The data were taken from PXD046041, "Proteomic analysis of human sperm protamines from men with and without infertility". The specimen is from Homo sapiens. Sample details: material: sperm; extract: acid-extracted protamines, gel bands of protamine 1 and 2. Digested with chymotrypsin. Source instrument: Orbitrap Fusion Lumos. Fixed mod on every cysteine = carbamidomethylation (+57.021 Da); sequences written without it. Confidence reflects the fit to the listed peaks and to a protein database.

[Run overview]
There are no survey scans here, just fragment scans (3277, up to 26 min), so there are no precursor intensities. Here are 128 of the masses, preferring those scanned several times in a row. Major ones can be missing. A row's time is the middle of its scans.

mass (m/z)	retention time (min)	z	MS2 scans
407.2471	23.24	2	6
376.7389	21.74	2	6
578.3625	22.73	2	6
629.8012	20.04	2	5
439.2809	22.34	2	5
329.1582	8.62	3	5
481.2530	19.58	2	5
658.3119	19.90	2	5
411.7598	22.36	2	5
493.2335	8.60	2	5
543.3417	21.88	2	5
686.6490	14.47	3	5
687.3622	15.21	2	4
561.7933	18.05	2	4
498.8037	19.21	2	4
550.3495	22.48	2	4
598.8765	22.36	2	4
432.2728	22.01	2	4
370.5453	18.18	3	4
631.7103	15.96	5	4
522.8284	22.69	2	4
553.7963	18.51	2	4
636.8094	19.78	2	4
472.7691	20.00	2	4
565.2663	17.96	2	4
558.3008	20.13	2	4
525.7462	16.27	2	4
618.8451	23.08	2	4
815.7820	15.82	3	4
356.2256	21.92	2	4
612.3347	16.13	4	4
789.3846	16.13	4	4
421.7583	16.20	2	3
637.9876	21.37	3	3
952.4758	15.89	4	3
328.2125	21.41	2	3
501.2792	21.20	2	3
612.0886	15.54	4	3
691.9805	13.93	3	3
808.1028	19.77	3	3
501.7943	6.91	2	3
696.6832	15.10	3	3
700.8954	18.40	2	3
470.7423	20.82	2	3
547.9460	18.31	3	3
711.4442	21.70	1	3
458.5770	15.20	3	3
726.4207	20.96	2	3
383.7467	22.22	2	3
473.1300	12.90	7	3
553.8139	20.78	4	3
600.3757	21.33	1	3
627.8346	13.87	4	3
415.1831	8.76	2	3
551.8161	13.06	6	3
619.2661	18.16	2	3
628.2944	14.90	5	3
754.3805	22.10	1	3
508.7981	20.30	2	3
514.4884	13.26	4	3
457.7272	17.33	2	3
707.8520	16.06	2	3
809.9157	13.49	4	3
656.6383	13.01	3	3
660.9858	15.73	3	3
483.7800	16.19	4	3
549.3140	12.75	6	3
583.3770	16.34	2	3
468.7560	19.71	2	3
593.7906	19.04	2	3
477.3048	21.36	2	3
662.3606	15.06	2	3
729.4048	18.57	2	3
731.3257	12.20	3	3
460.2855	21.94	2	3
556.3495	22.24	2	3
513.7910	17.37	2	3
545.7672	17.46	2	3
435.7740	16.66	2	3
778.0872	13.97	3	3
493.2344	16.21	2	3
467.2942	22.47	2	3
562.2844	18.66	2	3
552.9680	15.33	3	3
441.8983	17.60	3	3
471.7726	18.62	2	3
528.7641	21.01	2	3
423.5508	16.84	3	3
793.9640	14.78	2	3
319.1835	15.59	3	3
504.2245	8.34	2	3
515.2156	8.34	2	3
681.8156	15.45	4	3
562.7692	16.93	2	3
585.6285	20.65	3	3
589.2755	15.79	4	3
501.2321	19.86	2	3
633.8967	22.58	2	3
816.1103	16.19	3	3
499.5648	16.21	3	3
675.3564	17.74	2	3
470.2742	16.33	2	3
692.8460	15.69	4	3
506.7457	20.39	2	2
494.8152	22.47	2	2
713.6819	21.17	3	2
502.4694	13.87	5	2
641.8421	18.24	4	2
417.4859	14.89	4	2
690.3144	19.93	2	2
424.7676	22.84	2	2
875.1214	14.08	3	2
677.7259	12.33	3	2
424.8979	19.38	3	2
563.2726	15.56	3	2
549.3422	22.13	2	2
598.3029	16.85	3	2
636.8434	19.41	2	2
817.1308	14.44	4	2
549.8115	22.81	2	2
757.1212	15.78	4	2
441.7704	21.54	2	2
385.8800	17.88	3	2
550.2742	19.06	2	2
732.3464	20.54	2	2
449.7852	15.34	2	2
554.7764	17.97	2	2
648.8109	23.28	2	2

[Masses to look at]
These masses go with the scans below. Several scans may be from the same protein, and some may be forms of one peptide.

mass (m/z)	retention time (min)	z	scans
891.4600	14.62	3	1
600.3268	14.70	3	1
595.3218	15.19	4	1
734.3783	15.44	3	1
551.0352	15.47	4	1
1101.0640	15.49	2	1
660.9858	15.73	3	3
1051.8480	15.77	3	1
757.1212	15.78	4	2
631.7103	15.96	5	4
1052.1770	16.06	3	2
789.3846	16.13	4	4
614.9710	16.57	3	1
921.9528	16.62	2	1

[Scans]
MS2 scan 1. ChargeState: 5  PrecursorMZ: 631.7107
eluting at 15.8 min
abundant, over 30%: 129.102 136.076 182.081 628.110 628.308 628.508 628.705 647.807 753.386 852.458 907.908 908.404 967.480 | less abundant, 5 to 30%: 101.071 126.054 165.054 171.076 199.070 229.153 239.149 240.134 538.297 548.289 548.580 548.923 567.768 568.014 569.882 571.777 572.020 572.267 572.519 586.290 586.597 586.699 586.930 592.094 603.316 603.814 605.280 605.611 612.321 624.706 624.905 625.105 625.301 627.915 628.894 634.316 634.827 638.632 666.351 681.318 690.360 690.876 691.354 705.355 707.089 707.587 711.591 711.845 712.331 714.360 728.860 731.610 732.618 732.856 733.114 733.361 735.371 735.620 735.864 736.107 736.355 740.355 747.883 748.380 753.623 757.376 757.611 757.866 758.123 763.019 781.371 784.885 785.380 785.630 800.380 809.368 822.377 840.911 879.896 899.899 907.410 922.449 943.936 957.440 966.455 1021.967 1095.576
Proposed peptides:
* QSSSTEERRLHYGEN[+0.9840]GVQKDVSQRSIY, 0.85
From: Semenogelin-1 (SEMG1, P04279)
Annotated peaks:
y1	182.081
y4	538.297
y5	666.351
y6	753.386
y7	852.458
y8	967.480
y9	1095.576
y9^2+	548.289
y10^2+	612.321
y12^2+	690.360
y13^2+	747.883
y15^2+	840.911
y16^2+	922.449
b17^2+	966.455
y6-H2O	735.371
y6-NH3	736.355
y10-H2O^2+	603.316
y10-NH3^2+	603.814
b2-NH3	199.070
b11-NH3^2+	647.807
b14-NH3^2+	822.377
b15-NH3^2+	879.896
b16-H2O^2+	907.908
b16-NH3^2+	908.404
b17-H2O^2+	957.440
b18-NH3^2+	1021.967
a1	101.071
prec-H2O^5+	628.110
prec-NH3^5+	628.308
imm. Y	136.076
prec-NH3^5+ 13C	628.508
prec-NH3^5+ 13C2	628.705
y13^2+ 13C	748.380

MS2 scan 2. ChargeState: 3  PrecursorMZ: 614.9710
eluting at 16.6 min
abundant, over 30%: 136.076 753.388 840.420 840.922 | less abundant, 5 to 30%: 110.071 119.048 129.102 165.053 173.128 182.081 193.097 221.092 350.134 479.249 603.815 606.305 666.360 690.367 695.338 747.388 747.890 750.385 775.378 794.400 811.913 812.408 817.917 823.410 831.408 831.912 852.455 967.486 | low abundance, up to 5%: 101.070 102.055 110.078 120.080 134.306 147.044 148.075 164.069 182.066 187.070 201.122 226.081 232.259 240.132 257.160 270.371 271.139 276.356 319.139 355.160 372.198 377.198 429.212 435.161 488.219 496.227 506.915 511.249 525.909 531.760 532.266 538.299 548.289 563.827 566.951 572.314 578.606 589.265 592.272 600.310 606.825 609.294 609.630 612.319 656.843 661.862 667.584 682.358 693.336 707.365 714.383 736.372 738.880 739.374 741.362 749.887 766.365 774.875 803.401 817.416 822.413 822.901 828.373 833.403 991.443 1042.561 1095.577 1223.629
Against scan 1, the neutral mass is about 1311.63 Da lighter. The peaks in common include scan 1's y5, y6, y7, y8, y9, y9^2+, y10^2+ and y12^2+.
Proposed peptides:
* YGENGVQKDVSQRSIY, 0.99
From: Semenogelin-1 (SEMG1, P04279)
Annotated peaks:
y1	182.081
y4	538.299
y5	666.360
y6	753.388
y6^2+	377.198
y7	852.455
y8	967.486
y9	1095.577
y9^2+	548.289
y10	1223.629
y10^2+	612.319
y11^2+	661.862
y12^2+	690.367
y13^2+	747.388
y14^2+	811.913
y15^2+	840.420
b2	221.092
b3	350.134
b9	991.443
b9^2+	496.227
b14^2+	774.875
b15^2+	831.408
y1-H2O	164.069
y10-NH3^2+	603.815
y13-NH3^2+	738.880
y14-NH3^2+	803.401
y15-NH3^2+	831.912
b14-NH3^2+	766.365
b15-H2O^2+	822.413
b15-NH3^2+	822.901
a2	193.097
prec-NH3^3+	609.294
internal SI-CO	173.128
internal GE	187.070
internal SI	201.122
internal QK	257.160
internal NGV	271.139
internal SQR	372.198
imm. Q	101.070
imm. E	102.055
imm. Y	136.076
prec-NH3^3+ 13C	609.630
y13^2+ 13C	747.890
b14^2+ 13C	775.378
y14^2+ 13C	812.408
b15-NH3^2+ 13C	823.410
y15^2+ 13C	840.922

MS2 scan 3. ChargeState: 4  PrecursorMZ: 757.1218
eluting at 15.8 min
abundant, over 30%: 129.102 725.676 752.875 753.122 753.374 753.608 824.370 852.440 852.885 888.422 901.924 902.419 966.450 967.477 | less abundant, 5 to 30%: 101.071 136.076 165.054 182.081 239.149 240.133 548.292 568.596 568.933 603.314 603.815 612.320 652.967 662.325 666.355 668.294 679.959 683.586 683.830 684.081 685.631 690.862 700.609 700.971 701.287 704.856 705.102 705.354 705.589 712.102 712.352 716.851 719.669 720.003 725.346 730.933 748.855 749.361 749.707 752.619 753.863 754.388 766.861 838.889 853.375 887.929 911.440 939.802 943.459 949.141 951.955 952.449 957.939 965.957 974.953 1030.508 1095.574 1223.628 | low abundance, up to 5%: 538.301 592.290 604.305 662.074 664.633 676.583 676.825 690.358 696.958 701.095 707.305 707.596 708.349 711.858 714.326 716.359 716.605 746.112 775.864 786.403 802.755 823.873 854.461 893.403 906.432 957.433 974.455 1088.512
Compared with scan 2, this peptide measures about 1182.57 Da heavier. The peaks in common include that scan's y5, y6, y8, y9, y9^2+, y10, y10^2+ and y12^2+.
Proposed peptides:
* SSSTEERRLHYGENGVQKDVSQRSIY, 0.90
From: Semenogelin-1 (SEMG1, P04279)
Annotated peaks:
y1	182.081
y4	538.301
y5	666.355
y6	753.374
y8	967.477
y9	1095.574
y9^2+	548.292
y10	1223.628
y10^2+	612.320
y12^2+	690.358
b10^2+	592.290
b13^2+	766.861
b14^2+	823.873
b15^3+	568.596
b16^2+	901.924
b17^2+	965.957
b19^3+	725.346
y10-H2O^2+	603.314
y10-NH3^2+	603.815
b16-NH3^2+	893.403
b17-NH3^2+	957.433
prec-H2O^4+	752.619
prec-NH3^4+	752.875
imm. Q	101.071
imm. Y	136.076
b15^3+ 13C	568.933
y12^2+ 13C	690.862
b19^3+ 13C	725.676
prec-NH3^4+ 13C	753.122
b16^2+ 13C	902.419
b17-NH3^2+ 13C	957.939

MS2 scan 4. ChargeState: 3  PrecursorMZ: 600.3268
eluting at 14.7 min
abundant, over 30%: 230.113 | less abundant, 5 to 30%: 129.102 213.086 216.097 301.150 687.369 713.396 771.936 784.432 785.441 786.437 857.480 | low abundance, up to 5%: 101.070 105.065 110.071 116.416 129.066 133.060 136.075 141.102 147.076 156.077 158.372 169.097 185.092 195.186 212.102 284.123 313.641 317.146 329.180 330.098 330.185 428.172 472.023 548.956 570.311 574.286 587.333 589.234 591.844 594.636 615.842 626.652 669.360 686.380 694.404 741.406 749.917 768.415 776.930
Proposed peptides:
* SQTEKLVAGKSQIQAPN, 0.99
From: Semenogelin-1 (SEMG1, P04279)
Annotated peaks:
y1	133.060
y2	230.113
y3	301.150
b2	216.097
b3	317.146
b5	574.286
b6	687.369
b7	786.437
b8	857.480
b14^2+	749.917
b15^2+	785.441
y2-H2O	212.102
y2-NH3	213.086
y3-NH3	284.123
b4-H2O	428.172
b6-H2O	669.360
b7-H2O	768.415
b14-NH3^2+	741.406
b15-NH3^2+	776.930
internal AG	129.066
internal AP-CO	141.102
internal AP	169.097
internal SQI	329.180
imm. Q	101.070

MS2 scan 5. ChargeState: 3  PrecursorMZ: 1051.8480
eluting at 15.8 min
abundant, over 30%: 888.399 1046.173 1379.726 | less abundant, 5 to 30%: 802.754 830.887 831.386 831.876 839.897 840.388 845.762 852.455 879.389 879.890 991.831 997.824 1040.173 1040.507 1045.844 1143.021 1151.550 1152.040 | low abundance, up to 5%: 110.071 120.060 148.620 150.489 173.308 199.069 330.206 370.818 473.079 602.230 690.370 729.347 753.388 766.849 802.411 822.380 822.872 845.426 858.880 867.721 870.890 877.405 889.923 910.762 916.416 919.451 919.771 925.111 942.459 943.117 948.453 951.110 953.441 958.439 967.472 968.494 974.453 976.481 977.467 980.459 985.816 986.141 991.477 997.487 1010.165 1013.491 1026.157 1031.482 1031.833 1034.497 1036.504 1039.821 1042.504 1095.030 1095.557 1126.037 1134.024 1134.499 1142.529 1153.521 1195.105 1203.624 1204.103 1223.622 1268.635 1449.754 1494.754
Relative to scan 1, this peptide measures about 0.99 Da lighter. Shared peaks include that scan's y6, y7, y8 and y12^2+.
Proposed peptides:
* QSSSTEERRLHYGENGVQKDVSQRSIY, 0.90
From: Semenogelin-1 (SEMG1, P04279)
Annotated peaks:
y6	753.388
y7	852.455
y8	967.472
y10	1223.622
y12	1379.726
y12^2+	690.370
b14^2+	830.887
b16^2+	916.416
b20^2+	1151.550
b2-NH3	199.069
b6-H2O	602.230
b12-NH3^2+	729.347
b14-NH3^2+	822.380
b15-NH3^2+	879.389
b20-H2O^2+	1142.529
b20-NH3^2+	1143.021
prec-H2O^3+	1045.844
prec-NH3^3+	1046.173
imm. H	110.071
b14^2+ 13C	831.386

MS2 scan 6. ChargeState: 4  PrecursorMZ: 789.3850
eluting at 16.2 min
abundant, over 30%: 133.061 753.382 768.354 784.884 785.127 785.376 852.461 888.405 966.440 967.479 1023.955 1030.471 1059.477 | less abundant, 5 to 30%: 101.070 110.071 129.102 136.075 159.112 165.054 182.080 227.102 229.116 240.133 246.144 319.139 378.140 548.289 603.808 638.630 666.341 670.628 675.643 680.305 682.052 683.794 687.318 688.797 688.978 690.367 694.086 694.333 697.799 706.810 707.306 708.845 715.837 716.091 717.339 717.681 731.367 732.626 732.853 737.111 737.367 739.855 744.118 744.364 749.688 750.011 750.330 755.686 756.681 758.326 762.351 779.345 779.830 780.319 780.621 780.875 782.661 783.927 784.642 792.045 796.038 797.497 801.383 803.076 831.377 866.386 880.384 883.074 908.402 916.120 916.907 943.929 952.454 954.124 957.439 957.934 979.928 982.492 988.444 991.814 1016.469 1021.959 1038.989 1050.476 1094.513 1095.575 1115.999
The same neutral mass as scan 1, at another charge and at about the same time. Recurring here: scan 1's b17^2+, y1, y6, y7, y8, y9, y9^2+ and y12^2+.
Proposed peptides:
* QSSSTEERRLHYGEN[+0.9840]GVQKDVSQRSIY, 0.50
* Q[+0.9840]SSSTEERRLHYGENGVQKDVSQRSIY, 0.35
From: Semenogelin-1 (SEMG1, P04279)
Annotated peaks (top candidate):
y1	182.080
y6	753.382
y7	852.461
y8	967.479
y9	1095.575
y9^2+	548.289
y12^2+	690.367
b15^2+	888.405
b16^2+	916.907
b17^2+	966.440
b18^2+	1030.471
b18^3+	687.318
b19^2+	1094.513
b20^3+	768.354
b21^3+	801.383
b25^3+	954.124
b26^3+	991.814
y10-NH3^2+	603.808
y18-NH3^2+	1038.989
b16-NH3^2+	908.402
b17-H2O^2+	957.439
b17-NH3^2+	957.934
b18-NH3^2+	1021.959
a1	101.070
prec-H2O^4+	784.884
prec-NH3^4+	785.127
imm. H	110.071
imm. Y	136.075
prec-NH3^4+ 13C	785.376

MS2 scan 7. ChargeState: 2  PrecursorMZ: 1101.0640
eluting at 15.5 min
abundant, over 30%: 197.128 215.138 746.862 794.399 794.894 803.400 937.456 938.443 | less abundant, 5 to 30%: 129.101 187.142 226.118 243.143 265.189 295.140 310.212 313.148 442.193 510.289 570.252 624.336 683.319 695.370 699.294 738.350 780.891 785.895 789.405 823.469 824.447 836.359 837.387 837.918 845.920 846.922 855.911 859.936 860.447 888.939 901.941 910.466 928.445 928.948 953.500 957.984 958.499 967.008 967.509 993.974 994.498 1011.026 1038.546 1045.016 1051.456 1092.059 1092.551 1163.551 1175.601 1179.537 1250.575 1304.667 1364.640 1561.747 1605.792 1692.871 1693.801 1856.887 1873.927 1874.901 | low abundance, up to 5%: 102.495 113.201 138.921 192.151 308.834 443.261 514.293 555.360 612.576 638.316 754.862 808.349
Proposed peptides:
* ITIPSQEQEHSQKANKISY, 0.99
From: Semenogelin-1 (SEMG1, P04279)
Annotated peaks:
y4	510.289
y5	624.336
y6	695.370
y7	823.469
y9	1038.546
y10	1175.601
y11	1304.667
y13	1561.747
y15^2+	888.939
y16	1873.927
y16^2+	937.456
b2	215.138
b10	1163.551
b14^2+	789.405
b16^2+	910.466
b17^2+	967.008
y16-NH3	1856.887
y16-H2O^2+	928.445
y16-NH3^2+	928.948
b2-H2O	197.128
b3-H2O	310.212
b14-NH3^2+	780.891
b15-NH3^2+	837.918
b16-NH3^2+	901.941
b17-NH3^2+	958.499
a2	187.142
prec-H2O^2+	1092.059
prec-NH3^2+	1092.551
internal NK	243.143
internal PSQ-H2O	295.140
internal PSQ	313.148
internal PSQE	442.193
internal NKIS	443.261
internal PSQEQ	570.252
internal PSQEQE	699.294
b17^2+ 13C	967.509

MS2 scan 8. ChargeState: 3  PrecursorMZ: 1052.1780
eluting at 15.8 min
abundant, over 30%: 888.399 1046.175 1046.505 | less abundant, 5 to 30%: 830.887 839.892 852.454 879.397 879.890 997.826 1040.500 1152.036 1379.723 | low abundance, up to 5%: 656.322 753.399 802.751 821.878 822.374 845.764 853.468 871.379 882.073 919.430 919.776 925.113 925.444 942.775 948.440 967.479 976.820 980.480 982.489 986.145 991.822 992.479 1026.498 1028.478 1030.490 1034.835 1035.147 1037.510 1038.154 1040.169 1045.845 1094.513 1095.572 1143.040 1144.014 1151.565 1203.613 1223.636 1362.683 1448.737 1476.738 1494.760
Same neutral mass as scan 1, at another charge and at about the same time. Shared peaks include that scan's y7, y8 and y9.
Proposed peptides:
* QSSSTEERRLHYGEN[+0.9840]GVQKDVSQRSIY, 0.90
From: Semenogelin-1 (SEMG1, P04279)
Annotated peaks:
y7	852.454
y8	967.479
y9	1095.572
y10	1223.636
y12	1379.723
y13	1494.760
y20^2+	1203.613
y25^3+	980.480
b11^2+	656.322
b14^2+	830.887
b15^2+	888.399
b19^2+	1094.513
b20^2+	1152.036
y12-NH3	1362.683
y13-H2O	1476.738
b14-H2O^2+	821.878
b14-NH3^2+	822.374
b15-H2O^2+	879.397
b15-NH3^2+	879.890
b20-H2O^2+	1143.040
prec-H2O^3+	1046.175
prec-NH3^3+	1046.505

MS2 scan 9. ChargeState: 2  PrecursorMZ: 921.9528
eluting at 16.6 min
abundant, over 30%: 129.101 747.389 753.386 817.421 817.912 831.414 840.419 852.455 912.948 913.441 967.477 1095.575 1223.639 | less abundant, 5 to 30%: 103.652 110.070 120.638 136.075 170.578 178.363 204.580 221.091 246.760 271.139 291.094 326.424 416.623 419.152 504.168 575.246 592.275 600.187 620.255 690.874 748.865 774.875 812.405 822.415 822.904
Same neutral mass as scan 2, in a different charge state and at about the same time. Shared peaks include scan 2's b15^2+, y6, y7, y8, y9, y10, y13^2+ and y15^2+.
Proposed peptides:
* YGENGVQKDVSQRSIY, 0.99
From: Semenogelin-1 (SEMG1, P04279)
Annotated peaks:
y6	753.386
y7	852.455
y8	967.477
y9	1095.575
y10	1223.639
y13^2+	747.389
y15^2+	840.419
b2	221.091
b14^2+	774.875
b15^2+	831.414
b5-NH3	504.168
b15-H2O^2+	822.415
b15-NH3^2+	822.904
prec-H2O^2+	912.948
prec-NH3^2+	913.441
internal NGV	271.139
imm. Y	136.075

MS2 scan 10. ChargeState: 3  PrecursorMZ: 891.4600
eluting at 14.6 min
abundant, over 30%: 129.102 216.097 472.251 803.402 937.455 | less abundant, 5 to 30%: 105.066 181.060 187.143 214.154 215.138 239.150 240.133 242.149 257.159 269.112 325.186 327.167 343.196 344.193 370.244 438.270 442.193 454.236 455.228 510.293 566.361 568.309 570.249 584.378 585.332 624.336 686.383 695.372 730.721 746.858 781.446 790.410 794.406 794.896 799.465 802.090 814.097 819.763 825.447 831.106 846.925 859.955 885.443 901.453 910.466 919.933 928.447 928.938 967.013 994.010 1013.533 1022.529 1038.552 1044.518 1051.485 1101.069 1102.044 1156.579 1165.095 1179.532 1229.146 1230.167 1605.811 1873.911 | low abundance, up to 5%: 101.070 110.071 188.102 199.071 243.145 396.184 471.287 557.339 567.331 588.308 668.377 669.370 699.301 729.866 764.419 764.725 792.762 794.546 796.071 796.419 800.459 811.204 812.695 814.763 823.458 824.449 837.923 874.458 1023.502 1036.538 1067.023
Relative to scan 7, the neutral mass is about 471.24 Da heavier. Shared peaks include scan 7's y4, y5, y6, y7, y9, y16 and y16^2+. Shifted by that mass: scan 7's b2 to 686.383 (b6 here).
Proposed peptides:
* SQKQITIPSQEQEHSQKANKISY, 0.99
From: Semenogelin-1 (SEMG1, P04279)
Annotated peaks:
y2	269.112
y4	510.293
y5	624.336
y6	695.372
y7	823.458
y9	1038.552
y10^2+	588.308
y16	1873.911
y16^2+	937.455
y17^2+	994.010
y18^2+	1044.518
y19^2+	1101.069
y20^2+	1165.095
y21^2+	1229.146
y21^3+	819.763
b2	216.097
b3	344.193
b4	472.251
b5	585.332
b6	686.383
b7	799.465
y16-H2O^2+	928.447
y16-NH3^2+	928.938
y20-NH3^2+	1156.579
b2-NH3	199.071
b3-NH3	327.167
b4-H2O	454.236
b4-NH3	455.228
b5-H2O	567.331
b5-NH3	568.309
b6-H2O	668.377
b7-H2O	781.446
a2	188.102
a5	557.339
prec-H2O^3+	885.443
internal IT-CO	187.143
internal QI-CO	214.154
internal IT	215.138
internal QI	242.149
internal NK	243.145
internal QK	257.159
internal QIT-H2O	325.186
internal QIT	343.196
internal KQI	370.244
internal PSQE	442.193
internal PSQEQ	570.249
imm. Q	101.070
imm. H	110.071

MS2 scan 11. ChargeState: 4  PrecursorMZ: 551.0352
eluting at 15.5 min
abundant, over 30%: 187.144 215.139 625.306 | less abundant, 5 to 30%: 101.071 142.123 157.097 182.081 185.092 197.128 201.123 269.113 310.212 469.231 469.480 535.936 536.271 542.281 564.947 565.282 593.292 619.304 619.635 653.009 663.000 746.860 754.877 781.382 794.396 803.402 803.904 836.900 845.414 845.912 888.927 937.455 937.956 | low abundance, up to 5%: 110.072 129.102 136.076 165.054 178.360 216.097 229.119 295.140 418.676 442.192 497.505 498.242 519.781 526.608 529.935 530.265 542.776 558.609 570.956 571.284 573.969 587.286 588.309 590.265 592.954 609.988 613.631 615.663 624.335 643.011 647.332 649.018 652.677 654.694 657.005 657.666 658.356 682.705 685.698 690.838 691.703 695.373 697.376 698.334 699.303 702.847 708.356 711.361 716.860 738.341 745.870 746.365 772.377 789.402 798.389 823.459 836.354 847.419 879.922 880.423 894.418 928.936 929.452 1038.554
The same neutral mass as scan 7, at another charge and at about the same time. Recurring here: scan 7's b2, b14^2+, y5, y6, y7, y9, y15^2+ and y16^2+.
Proposed peptides:
* ITIPSQEQEHSQKANKISY, 0.99
From: Semenogelin-1 (SEMG1, P04279)
Annotated peaks:
y1	182.081
y2	269.113
y5	624.335
y6	695.373
y7	823.459
y9	1038.554
y9^2+	519.781
y10^2+	588.309
y12^2+	716.860
y13^2+	781.382
y14^2+	845.414
y15^2+	888.927
y15^3+	592.954
y16^2+	937.455
y16^3+	625.306
y16^4+	469.231
y17^3+	663.000
y17^4+	497.505
b2	215.139
b14^2+	789.402
y13-H2O^2+	772.377
y14-NH3^2+	836.900
y15-H2O^2+	879.922
y15-NH3^2+	880.423
y16-NH3^2+	928.936
b2-H2O	197.128
b3-H2O	310.212
a2	187.144
internal PS-CO	157.097
internal PS	185.092
internal IS	201.123
internal SQ	216.097
internal PSQE	442.192
imm. Q	101.071
imm. H	110.072
imm. Y	136.076
y16^4+ 13C	469.480
y15^3+ 13C	593.292
y14^2+ 13C	845.912
y16^2+ 13C	937.956

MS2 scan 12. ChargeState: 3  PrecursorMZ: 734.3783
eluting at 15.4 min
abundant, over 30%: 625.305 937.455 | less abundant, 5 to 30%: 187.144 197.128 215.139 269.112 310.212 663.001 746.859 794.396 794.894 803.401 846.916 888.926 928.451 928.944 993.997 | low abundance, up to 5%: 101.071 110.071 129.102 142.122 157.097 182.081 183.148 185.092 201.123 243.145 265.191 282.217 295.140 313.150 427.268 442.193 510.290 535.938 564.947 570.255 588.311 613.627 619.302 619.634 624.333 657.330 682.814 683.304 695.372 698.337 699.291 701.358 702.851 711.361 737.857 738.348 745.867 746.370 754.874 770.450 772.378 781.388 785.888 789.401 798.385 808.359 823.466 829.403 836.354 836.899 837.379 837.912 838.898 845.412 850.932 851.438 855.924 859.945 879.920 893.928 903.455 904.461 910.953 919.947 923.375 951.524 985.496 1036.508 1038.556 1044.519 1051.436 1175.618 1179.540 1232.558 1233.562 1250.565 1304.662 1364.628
Same neutral mass as scan 7, in a different charge state and at about the same time. Shared peaks include scan 7's y5, y6, y7, y9, y10, y11, y15^2+ and y16^2+.
Proposed peptides:
* ITIPSQEQEHSQKANKISY, 0.99
From: Semenogelin-1 (SEMG1, P04279)
Annotated peaks:
y1	182.081
y2	269.112
y4	510.290
y5	624.333
y6	695.372
y7	823.466
y8	951.524
y9	1038.556
y10	1175.618
y10^2+	588.311
y11	1304.662
y13^2+	781.388
y14^2+	845.412
y15^2+	888.926
y16^2+	937.455
y16^3+	625.305
y17^2+	993.997
y17^3+	663.001
y18^2+	1044.519
b2	215.139
b14^2+	789.401
y13-H2O^2+	772.378
y14-NH3^2+	836.899
y15-H2O^2+	879.920
y16-H2O^2+	928.451
y16-NH3^2+	928.944
b2-H2O	197.128
b3-H2O	310.212
b11-NH3	1233.562
b15-NH3^2+	837.912
a2	187.144
internal PS-CO	157.097
internal PS	185.092
internal IS	201.123
internal NK	243.145
internal PSQ-H2O	295.140
internal PSQ	313.150
internal ANKI	427.268
internal PSQE	442.193
internal PSQEQ	570.255
internal PSQEQE	699.291
imm. Q	101.071
imm. H	110.071

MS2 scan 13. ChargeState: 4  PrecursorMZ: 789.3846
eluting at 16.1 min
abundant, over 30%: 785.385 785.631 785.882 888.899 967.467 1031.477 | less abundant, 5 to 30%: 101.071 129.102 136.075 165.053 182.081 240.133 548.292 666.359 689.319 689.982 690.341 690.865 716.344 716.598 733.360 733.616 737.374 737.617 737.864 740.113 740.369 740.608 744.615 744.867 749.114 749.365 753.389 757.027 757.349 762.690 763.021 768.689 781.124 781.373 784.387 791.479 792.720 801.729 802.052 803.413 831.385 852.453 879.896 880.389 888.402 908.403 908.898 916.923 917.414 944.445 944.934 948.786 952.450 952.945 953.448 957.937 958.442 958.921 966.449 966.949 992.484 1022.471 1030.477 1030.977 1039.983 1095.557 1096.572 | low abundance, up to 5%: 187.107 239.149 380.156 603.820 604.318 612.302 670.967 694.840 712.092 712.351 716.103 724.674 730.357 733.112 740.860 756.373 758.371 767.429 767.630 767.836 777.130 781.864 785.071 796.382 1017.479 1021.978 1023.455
Same neutral mass as scan 8, in a different charge state and at about the same time. Recurring here: scan 8's b15^2+, y7 and y8.
Proposed peptides:
* QSSSTEERRLHYGEN[+0.9840]GVQKDVSQRSIY, 0.60
* Q[+0.9840]SSSTEERRLHYGENGVQKDVSQRSIY, 0.10
From: Semenogelin-1 (SEMG1, P04279), if the peptide is right
Annotated peaks (top candidate):
y1	182.081
y5	666.359
y6	753.389
y7	852.453
y8	967.467
y9^2+	548.292
b12^2+	737.864
b15^2+	888.402
b16^2+	916.923
b17^2+	966.449
b18^2+	1030.477
y10-NH3^2+	603.820
b13-H2O^2+	757.349
b15-NH3^2+	879.896
b16-NH3^2+	908.403
b17-NH3^2+	957.937
b18-NH3^2+	1021.978
a1	101.071
imm. Y	136.075
y10-NH3^2+ 13C	604.318
b17-NH3^2+ 13C	958.442
b17^2+ 13C	966.949

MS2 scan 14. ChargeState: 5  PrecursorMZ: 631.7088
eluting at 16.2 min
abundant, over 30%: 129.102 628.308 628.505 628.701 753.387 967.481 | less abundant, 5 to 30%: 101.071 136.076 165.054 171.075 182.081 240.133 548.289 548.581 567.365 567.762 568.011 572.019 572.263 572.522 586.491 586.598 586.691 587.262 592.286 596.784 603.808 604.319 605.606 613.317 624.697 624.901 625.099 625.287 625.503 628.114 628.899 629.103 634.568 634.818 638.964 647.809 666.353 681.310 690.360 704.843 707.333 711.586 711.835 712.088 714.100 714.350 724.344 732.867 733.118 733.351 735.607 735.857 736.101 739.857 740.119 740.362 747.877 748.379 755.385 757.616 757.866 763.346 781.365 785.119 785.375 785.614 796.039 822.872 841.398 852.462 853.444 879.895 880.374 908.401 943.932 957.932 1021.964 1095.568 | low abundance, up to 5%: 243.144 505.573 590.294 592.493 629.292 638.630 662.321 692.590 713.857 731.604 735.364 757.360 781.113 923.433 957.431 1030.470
The same neutral mass as scan 8, at another charge and at about the same time. The peaks in common include that scan's y7, y8 and y9.
Proposed peptides:
* QSSSTEERRLHYGEN[+0.9840]GVQKDVSQRSIY, 0.85
From: Semenogelin-1 (SEMG1, P04279)
Annotated peaks:
y1	182.081
y5	666.353
y6	753.387
y7	852.462
y8	967.481
y9	1095.568
y9^2+	548.289
y12^2+	690.360
y13^2+	747.877
b18^2+	1030.470
y6-H2O	735.364
y10-NH3^2+	603.808
b11-NH3^2+	647.809
b13-H2O^2+	757.360
b15-NH3^2+	879.895
b16-NH3^2+	908.401
b17-H2O^2+	957.431
b17-NH3^2+	957.932
b18-NH3^2+	1021.964
a1	101.071
prec-H2O^5+	628.114
prec-NH3^5+	628.308
imm. Y	136.076
prec-NH3^5+ 13C	628.505
prec-NH3^5+ 13C2	628.701
prec-NH3^5+ 13C3	628.899
y13^2+ 13C	748.379

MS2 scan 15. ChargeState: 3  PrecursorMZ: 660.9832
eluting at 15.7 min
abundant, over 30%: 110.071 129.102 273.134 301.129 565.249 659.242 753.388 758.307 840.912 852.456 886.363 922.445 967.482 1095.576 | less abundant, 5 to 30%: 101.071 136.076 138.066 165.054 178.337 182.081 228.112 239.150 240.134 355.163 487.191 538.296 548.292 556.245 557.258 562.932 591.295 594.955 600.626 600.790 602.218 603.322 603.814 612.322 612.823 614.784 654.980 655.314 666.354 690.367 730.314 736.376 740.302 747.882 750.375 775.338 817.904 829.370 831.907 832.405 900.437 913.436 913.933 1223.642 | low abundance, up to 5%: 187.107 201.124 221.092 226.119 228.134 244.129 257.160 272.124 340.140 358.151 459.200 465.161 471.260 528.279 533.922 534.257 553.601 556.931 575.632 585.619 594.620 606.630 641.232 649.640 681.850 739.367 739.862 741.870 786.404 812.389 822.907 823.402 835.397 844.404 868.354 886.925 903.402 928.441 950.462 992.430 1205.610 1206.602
Compared with scan 14, the neutral mass is about 1173.58 Da lighter. The peaks in common include that scan's y5, y6, y7, y8, y9, y9^2+, y12^2+ and y13^2+.
Proposed peptides:
* HYGEN[+0.9840]GVQKDVSQRSIY, 0.99
From: Semenogelin-1 (SEMG1, P04279)
Annotated peaks:
y1	182.081
y4	538.296
y5	666.354
y6	753.388
y7	852.456
y8	967.482
y9	1095.576
y9^2+	548.292
y10	1223.642
y10^2+	612.322
y12^2+	690.367
y13^2+	747.882
y15^2+	840.912
y16^2+	922.445
b2	301.129
b3	358.151
b4	487.191
b5	602.218
b6	659.242
b7	758.307
b8	886.363
b10^2+	565.249
b11^2+	614.784
b16^2+	900.437
y8-NH3	950.462
y10-NH3	1206.602
y10-H2O^2+	603.322
y10-NH3^2+	603.814
y12-NH3^2+	681.850
y13-NH3^2+	739.367
y15-H2O^2+	831.907
y15-NH3^2+	832.405
y16-H2O^2+	913.436
y16-NH3^2+	913.933
b3-H2O	340.140
b6-H2O	641.232
b7-H2O	740.302
b8-H2O	868.354
b10-H2O^2+	556.245
a2	273.134
a4	459.200
a7	730.314
prec-H2O^3+	654.980
prec-NH3^3+	655.314
internal VS	187.107
internal SI	201.124
internal YG	221.092
internal VQ	228.134
internal KD	244.129
internal QK	257.160
internal N[+0.9840]GV	272.124
internal YGEN[+0.9840]	465.161
imm. Q	101.071
imm. H	110.071
imm. Y	136.076
y10^2+ 13C	612.823

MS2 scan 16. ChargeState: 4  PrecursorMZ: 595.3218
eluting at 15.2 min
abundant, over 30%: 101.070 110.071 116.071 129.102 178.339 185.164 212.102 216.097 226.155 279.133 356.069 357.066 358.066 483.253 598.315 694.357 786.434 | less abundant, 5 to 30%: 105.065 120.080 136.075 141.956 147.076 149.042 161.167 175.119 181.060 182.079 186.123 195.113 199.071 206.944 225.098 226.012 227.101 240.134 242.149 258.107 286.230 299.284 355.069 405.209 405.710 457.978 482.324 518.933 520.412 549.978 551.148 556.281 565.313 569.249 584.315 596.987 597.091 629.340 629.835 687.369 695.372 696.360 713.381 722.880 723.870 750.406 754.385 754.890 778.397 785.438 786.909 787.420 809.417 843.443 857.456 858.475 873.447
Against scan 4, this peptide measures about 579.30 Da heavier. Recurring here: scan 4's b2, b6, b7 and b15^2+. Shifted by that mass: that scan's y2 to 809.417 (y7 here).
Proposed peptides:
* SQTEKLVAGKSQIQAPNPKQEP, 0.90
From: Semenogelin-1 (SEMG1, P04279)
Annotated peaks:
y1	116.071
y5	598.315
y7	809.417
y7^2+	405.209
b2	216.097
b6	687.369
b7	786.434
b8	857.456
b11^2+	565.313
b12^2+	629.340
b15^2+	785.438
y2-H2O	227.101
y4-H2O	483.253
y6-H2O	694.357
b2-NH3	199.071
b5-H2O	556.281
b5-NH3^2+	279.133
imm. Q	101.070

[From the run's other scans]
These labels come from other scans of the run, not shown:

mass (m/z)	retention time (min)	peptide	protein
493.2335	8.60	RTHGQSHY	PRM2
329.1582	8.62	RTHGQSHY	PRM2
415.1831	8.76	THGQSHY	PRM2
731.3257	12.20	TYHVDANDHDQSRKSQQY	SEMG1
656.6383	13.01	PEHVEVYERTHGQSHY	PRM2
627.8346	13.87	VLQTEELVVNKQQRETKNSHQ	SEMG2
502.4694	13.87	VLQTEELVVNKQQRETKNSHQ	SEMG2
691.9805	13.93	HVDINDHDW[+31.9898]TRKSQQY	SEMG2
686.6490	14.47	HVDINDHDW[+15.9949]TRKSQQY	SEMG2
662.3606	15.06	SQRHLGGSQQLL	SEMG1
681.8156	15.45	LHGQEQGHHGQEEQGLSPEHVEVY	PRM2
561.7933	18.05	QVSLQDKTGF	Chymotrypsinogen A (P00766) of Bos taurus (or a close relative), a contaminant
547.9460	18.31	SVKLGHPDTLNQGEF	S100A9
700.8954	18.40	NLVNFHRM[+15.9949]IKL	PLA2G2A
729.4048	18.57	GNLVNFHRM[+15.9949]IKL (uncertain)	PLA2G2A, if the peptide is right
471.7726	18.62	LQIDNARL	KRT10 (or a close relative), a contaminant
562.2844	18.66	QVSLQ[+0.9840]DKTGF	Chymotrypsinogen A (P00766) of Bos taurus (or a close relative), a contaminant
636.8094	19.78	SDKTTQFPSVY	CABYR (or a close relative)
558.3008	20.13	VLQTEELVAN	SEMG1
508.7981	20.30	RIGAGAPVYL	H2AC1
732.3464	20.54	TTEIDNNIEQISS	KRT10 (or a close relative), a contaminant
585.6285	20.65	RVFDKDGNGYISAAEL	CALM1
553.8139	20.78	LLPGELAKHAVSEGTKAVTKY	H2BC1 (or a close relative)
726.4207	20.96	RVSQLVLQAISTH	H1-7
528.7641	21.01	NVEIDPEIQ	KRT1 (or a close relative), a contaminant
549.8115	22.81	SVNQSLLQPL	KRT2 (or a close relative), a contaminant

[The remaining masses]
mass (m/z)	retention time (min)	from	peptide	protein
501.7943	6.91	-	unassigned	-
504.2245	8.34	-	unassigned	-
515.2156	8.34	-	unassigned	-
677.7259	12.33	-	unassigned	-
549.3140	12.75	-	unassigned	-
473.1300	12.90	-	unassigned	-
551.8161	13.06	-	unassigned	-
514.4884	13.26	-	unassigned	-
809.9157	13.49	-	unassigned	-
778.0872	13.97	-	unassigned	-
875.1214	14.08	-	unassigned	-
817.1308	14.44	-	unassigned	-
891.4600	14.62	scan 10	SQKQITIPSQEQEHSQKANKISY	SEMG1
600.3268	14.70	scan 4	SQTEKLVAGKSQIQAPN	SEMG1
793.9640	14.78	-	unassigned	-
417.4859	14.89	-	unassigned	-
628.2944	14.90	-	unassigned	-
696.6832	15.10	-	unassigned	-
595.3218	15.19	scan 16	SQTEKLVAGKSQIQAPNPKQEP	SEMG1
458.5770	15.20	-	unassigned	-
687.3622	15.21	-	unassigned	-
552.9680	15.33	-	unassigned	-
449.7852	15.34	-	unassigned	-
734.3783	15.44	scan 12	ITIPSQEQEHSQKANKISY	SEMG1
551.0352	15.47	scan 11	ITIPSQEQEHSQKANKISY	SEMG1
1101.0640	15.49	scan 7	ITIPSQEQEHSQKANKISY	SEMG1
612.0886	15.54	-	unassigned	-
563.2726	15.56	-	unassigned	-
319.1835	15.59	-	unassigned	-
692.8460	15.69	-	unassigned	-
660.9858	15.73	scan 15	HYGEN[+0.9840]GVQKDVSQRSIY	SEMG1
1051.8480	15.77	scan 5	QSSSTEERRLHYGENGVQKDVSQRSIY	SEMG1
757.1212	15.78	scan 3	SSSTEERRLHYGENGVQKDVSQRSIY	SEMG1
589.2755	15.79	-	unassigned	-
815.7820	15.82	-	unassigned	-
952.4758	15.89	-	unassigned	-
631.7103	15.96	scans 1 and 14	QSSSTEERRLHYGEN[+0.9840]GVQKDVSQRSIY	SEMG1
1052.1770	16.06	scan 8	QSSSTEERRLHYGEN[+0.9840]GVQKDVSQRSIY	SEMG1
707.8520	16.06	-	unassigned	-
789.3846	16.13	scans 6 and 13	QSSSTEERRLHYGEN[+0.9840]GVQKDVSQRSIY (uncertain)	SEMG1, if the peptide is right
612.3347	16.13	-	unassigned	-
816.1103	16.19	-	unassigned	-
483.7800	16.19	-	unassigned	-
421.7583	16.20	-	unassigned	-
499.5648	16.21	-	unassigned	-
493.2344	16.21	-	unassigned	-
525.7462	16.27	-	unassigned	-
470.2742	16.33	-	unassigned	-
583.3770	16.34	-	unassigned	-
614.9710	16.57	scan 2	YGENGVQKDVSQRSIY	SEMG1
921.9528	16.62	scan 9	YGENGVQKDVSQRSIY	SEMG1
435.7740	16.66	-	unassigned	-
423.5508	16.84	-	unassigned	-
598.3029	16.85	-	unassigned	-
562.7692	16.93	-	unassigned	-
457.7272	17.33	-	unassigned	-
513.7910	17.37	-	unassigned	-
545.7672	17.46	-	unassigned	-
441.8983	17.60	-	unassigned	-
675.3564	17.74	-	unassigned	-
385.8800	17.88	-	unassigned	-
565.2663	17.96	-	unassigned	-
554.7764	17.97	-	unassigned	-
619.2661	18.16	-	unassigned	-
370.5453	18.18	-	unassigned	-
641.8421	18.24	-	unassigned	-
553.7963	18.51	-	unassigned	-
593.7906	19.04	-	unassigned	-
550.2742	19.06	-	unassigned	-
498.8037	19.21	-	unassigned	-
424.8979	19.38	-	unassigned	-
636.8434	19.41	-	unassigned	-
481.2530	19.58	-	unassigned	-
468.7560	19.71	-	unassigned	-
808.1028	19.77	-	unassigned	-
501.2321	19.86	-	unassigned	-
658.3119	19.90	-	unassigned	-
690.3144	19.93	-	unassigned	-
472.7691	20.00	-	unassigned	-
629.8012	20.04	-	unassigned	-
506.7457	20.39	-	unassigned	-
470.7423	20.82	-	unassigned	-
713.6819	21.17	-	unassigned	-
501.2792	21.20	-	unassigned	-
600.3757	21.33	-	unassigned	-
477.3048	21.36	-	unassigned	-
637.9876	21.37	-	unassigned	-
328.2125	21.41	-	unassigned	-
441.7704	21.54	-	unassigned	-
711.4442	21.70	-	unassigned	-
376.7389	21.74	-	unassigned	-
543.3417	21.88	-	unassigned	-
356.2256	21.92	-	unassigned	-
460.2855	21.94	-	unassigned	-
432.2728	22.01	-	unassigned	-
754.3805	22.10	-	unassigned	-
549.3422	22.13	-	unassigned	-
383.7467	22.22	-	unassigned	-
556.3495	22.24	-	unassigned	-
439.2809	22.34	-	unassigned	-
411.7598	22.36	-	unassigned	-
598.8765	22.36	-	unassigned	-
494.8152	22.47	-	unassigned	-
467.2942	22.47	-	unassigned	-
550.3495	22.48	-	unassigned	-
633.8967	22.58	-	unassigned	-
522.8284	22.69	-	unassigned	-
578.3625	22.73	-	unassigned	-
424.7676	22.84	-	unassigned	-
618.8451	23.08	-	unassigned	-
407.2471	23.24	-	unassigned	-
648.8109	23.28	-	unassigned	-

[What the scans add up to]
- Scans 1, 2, 3, 4, 5, 6, 7, 8, 9, 10, 11, 12, 14, 15 and 16: 8 peptides of Semenogelin-1 (SEMG1, P04279). These scans cover residues 326-397 of its 462 residues. Scan 13 may belong here too.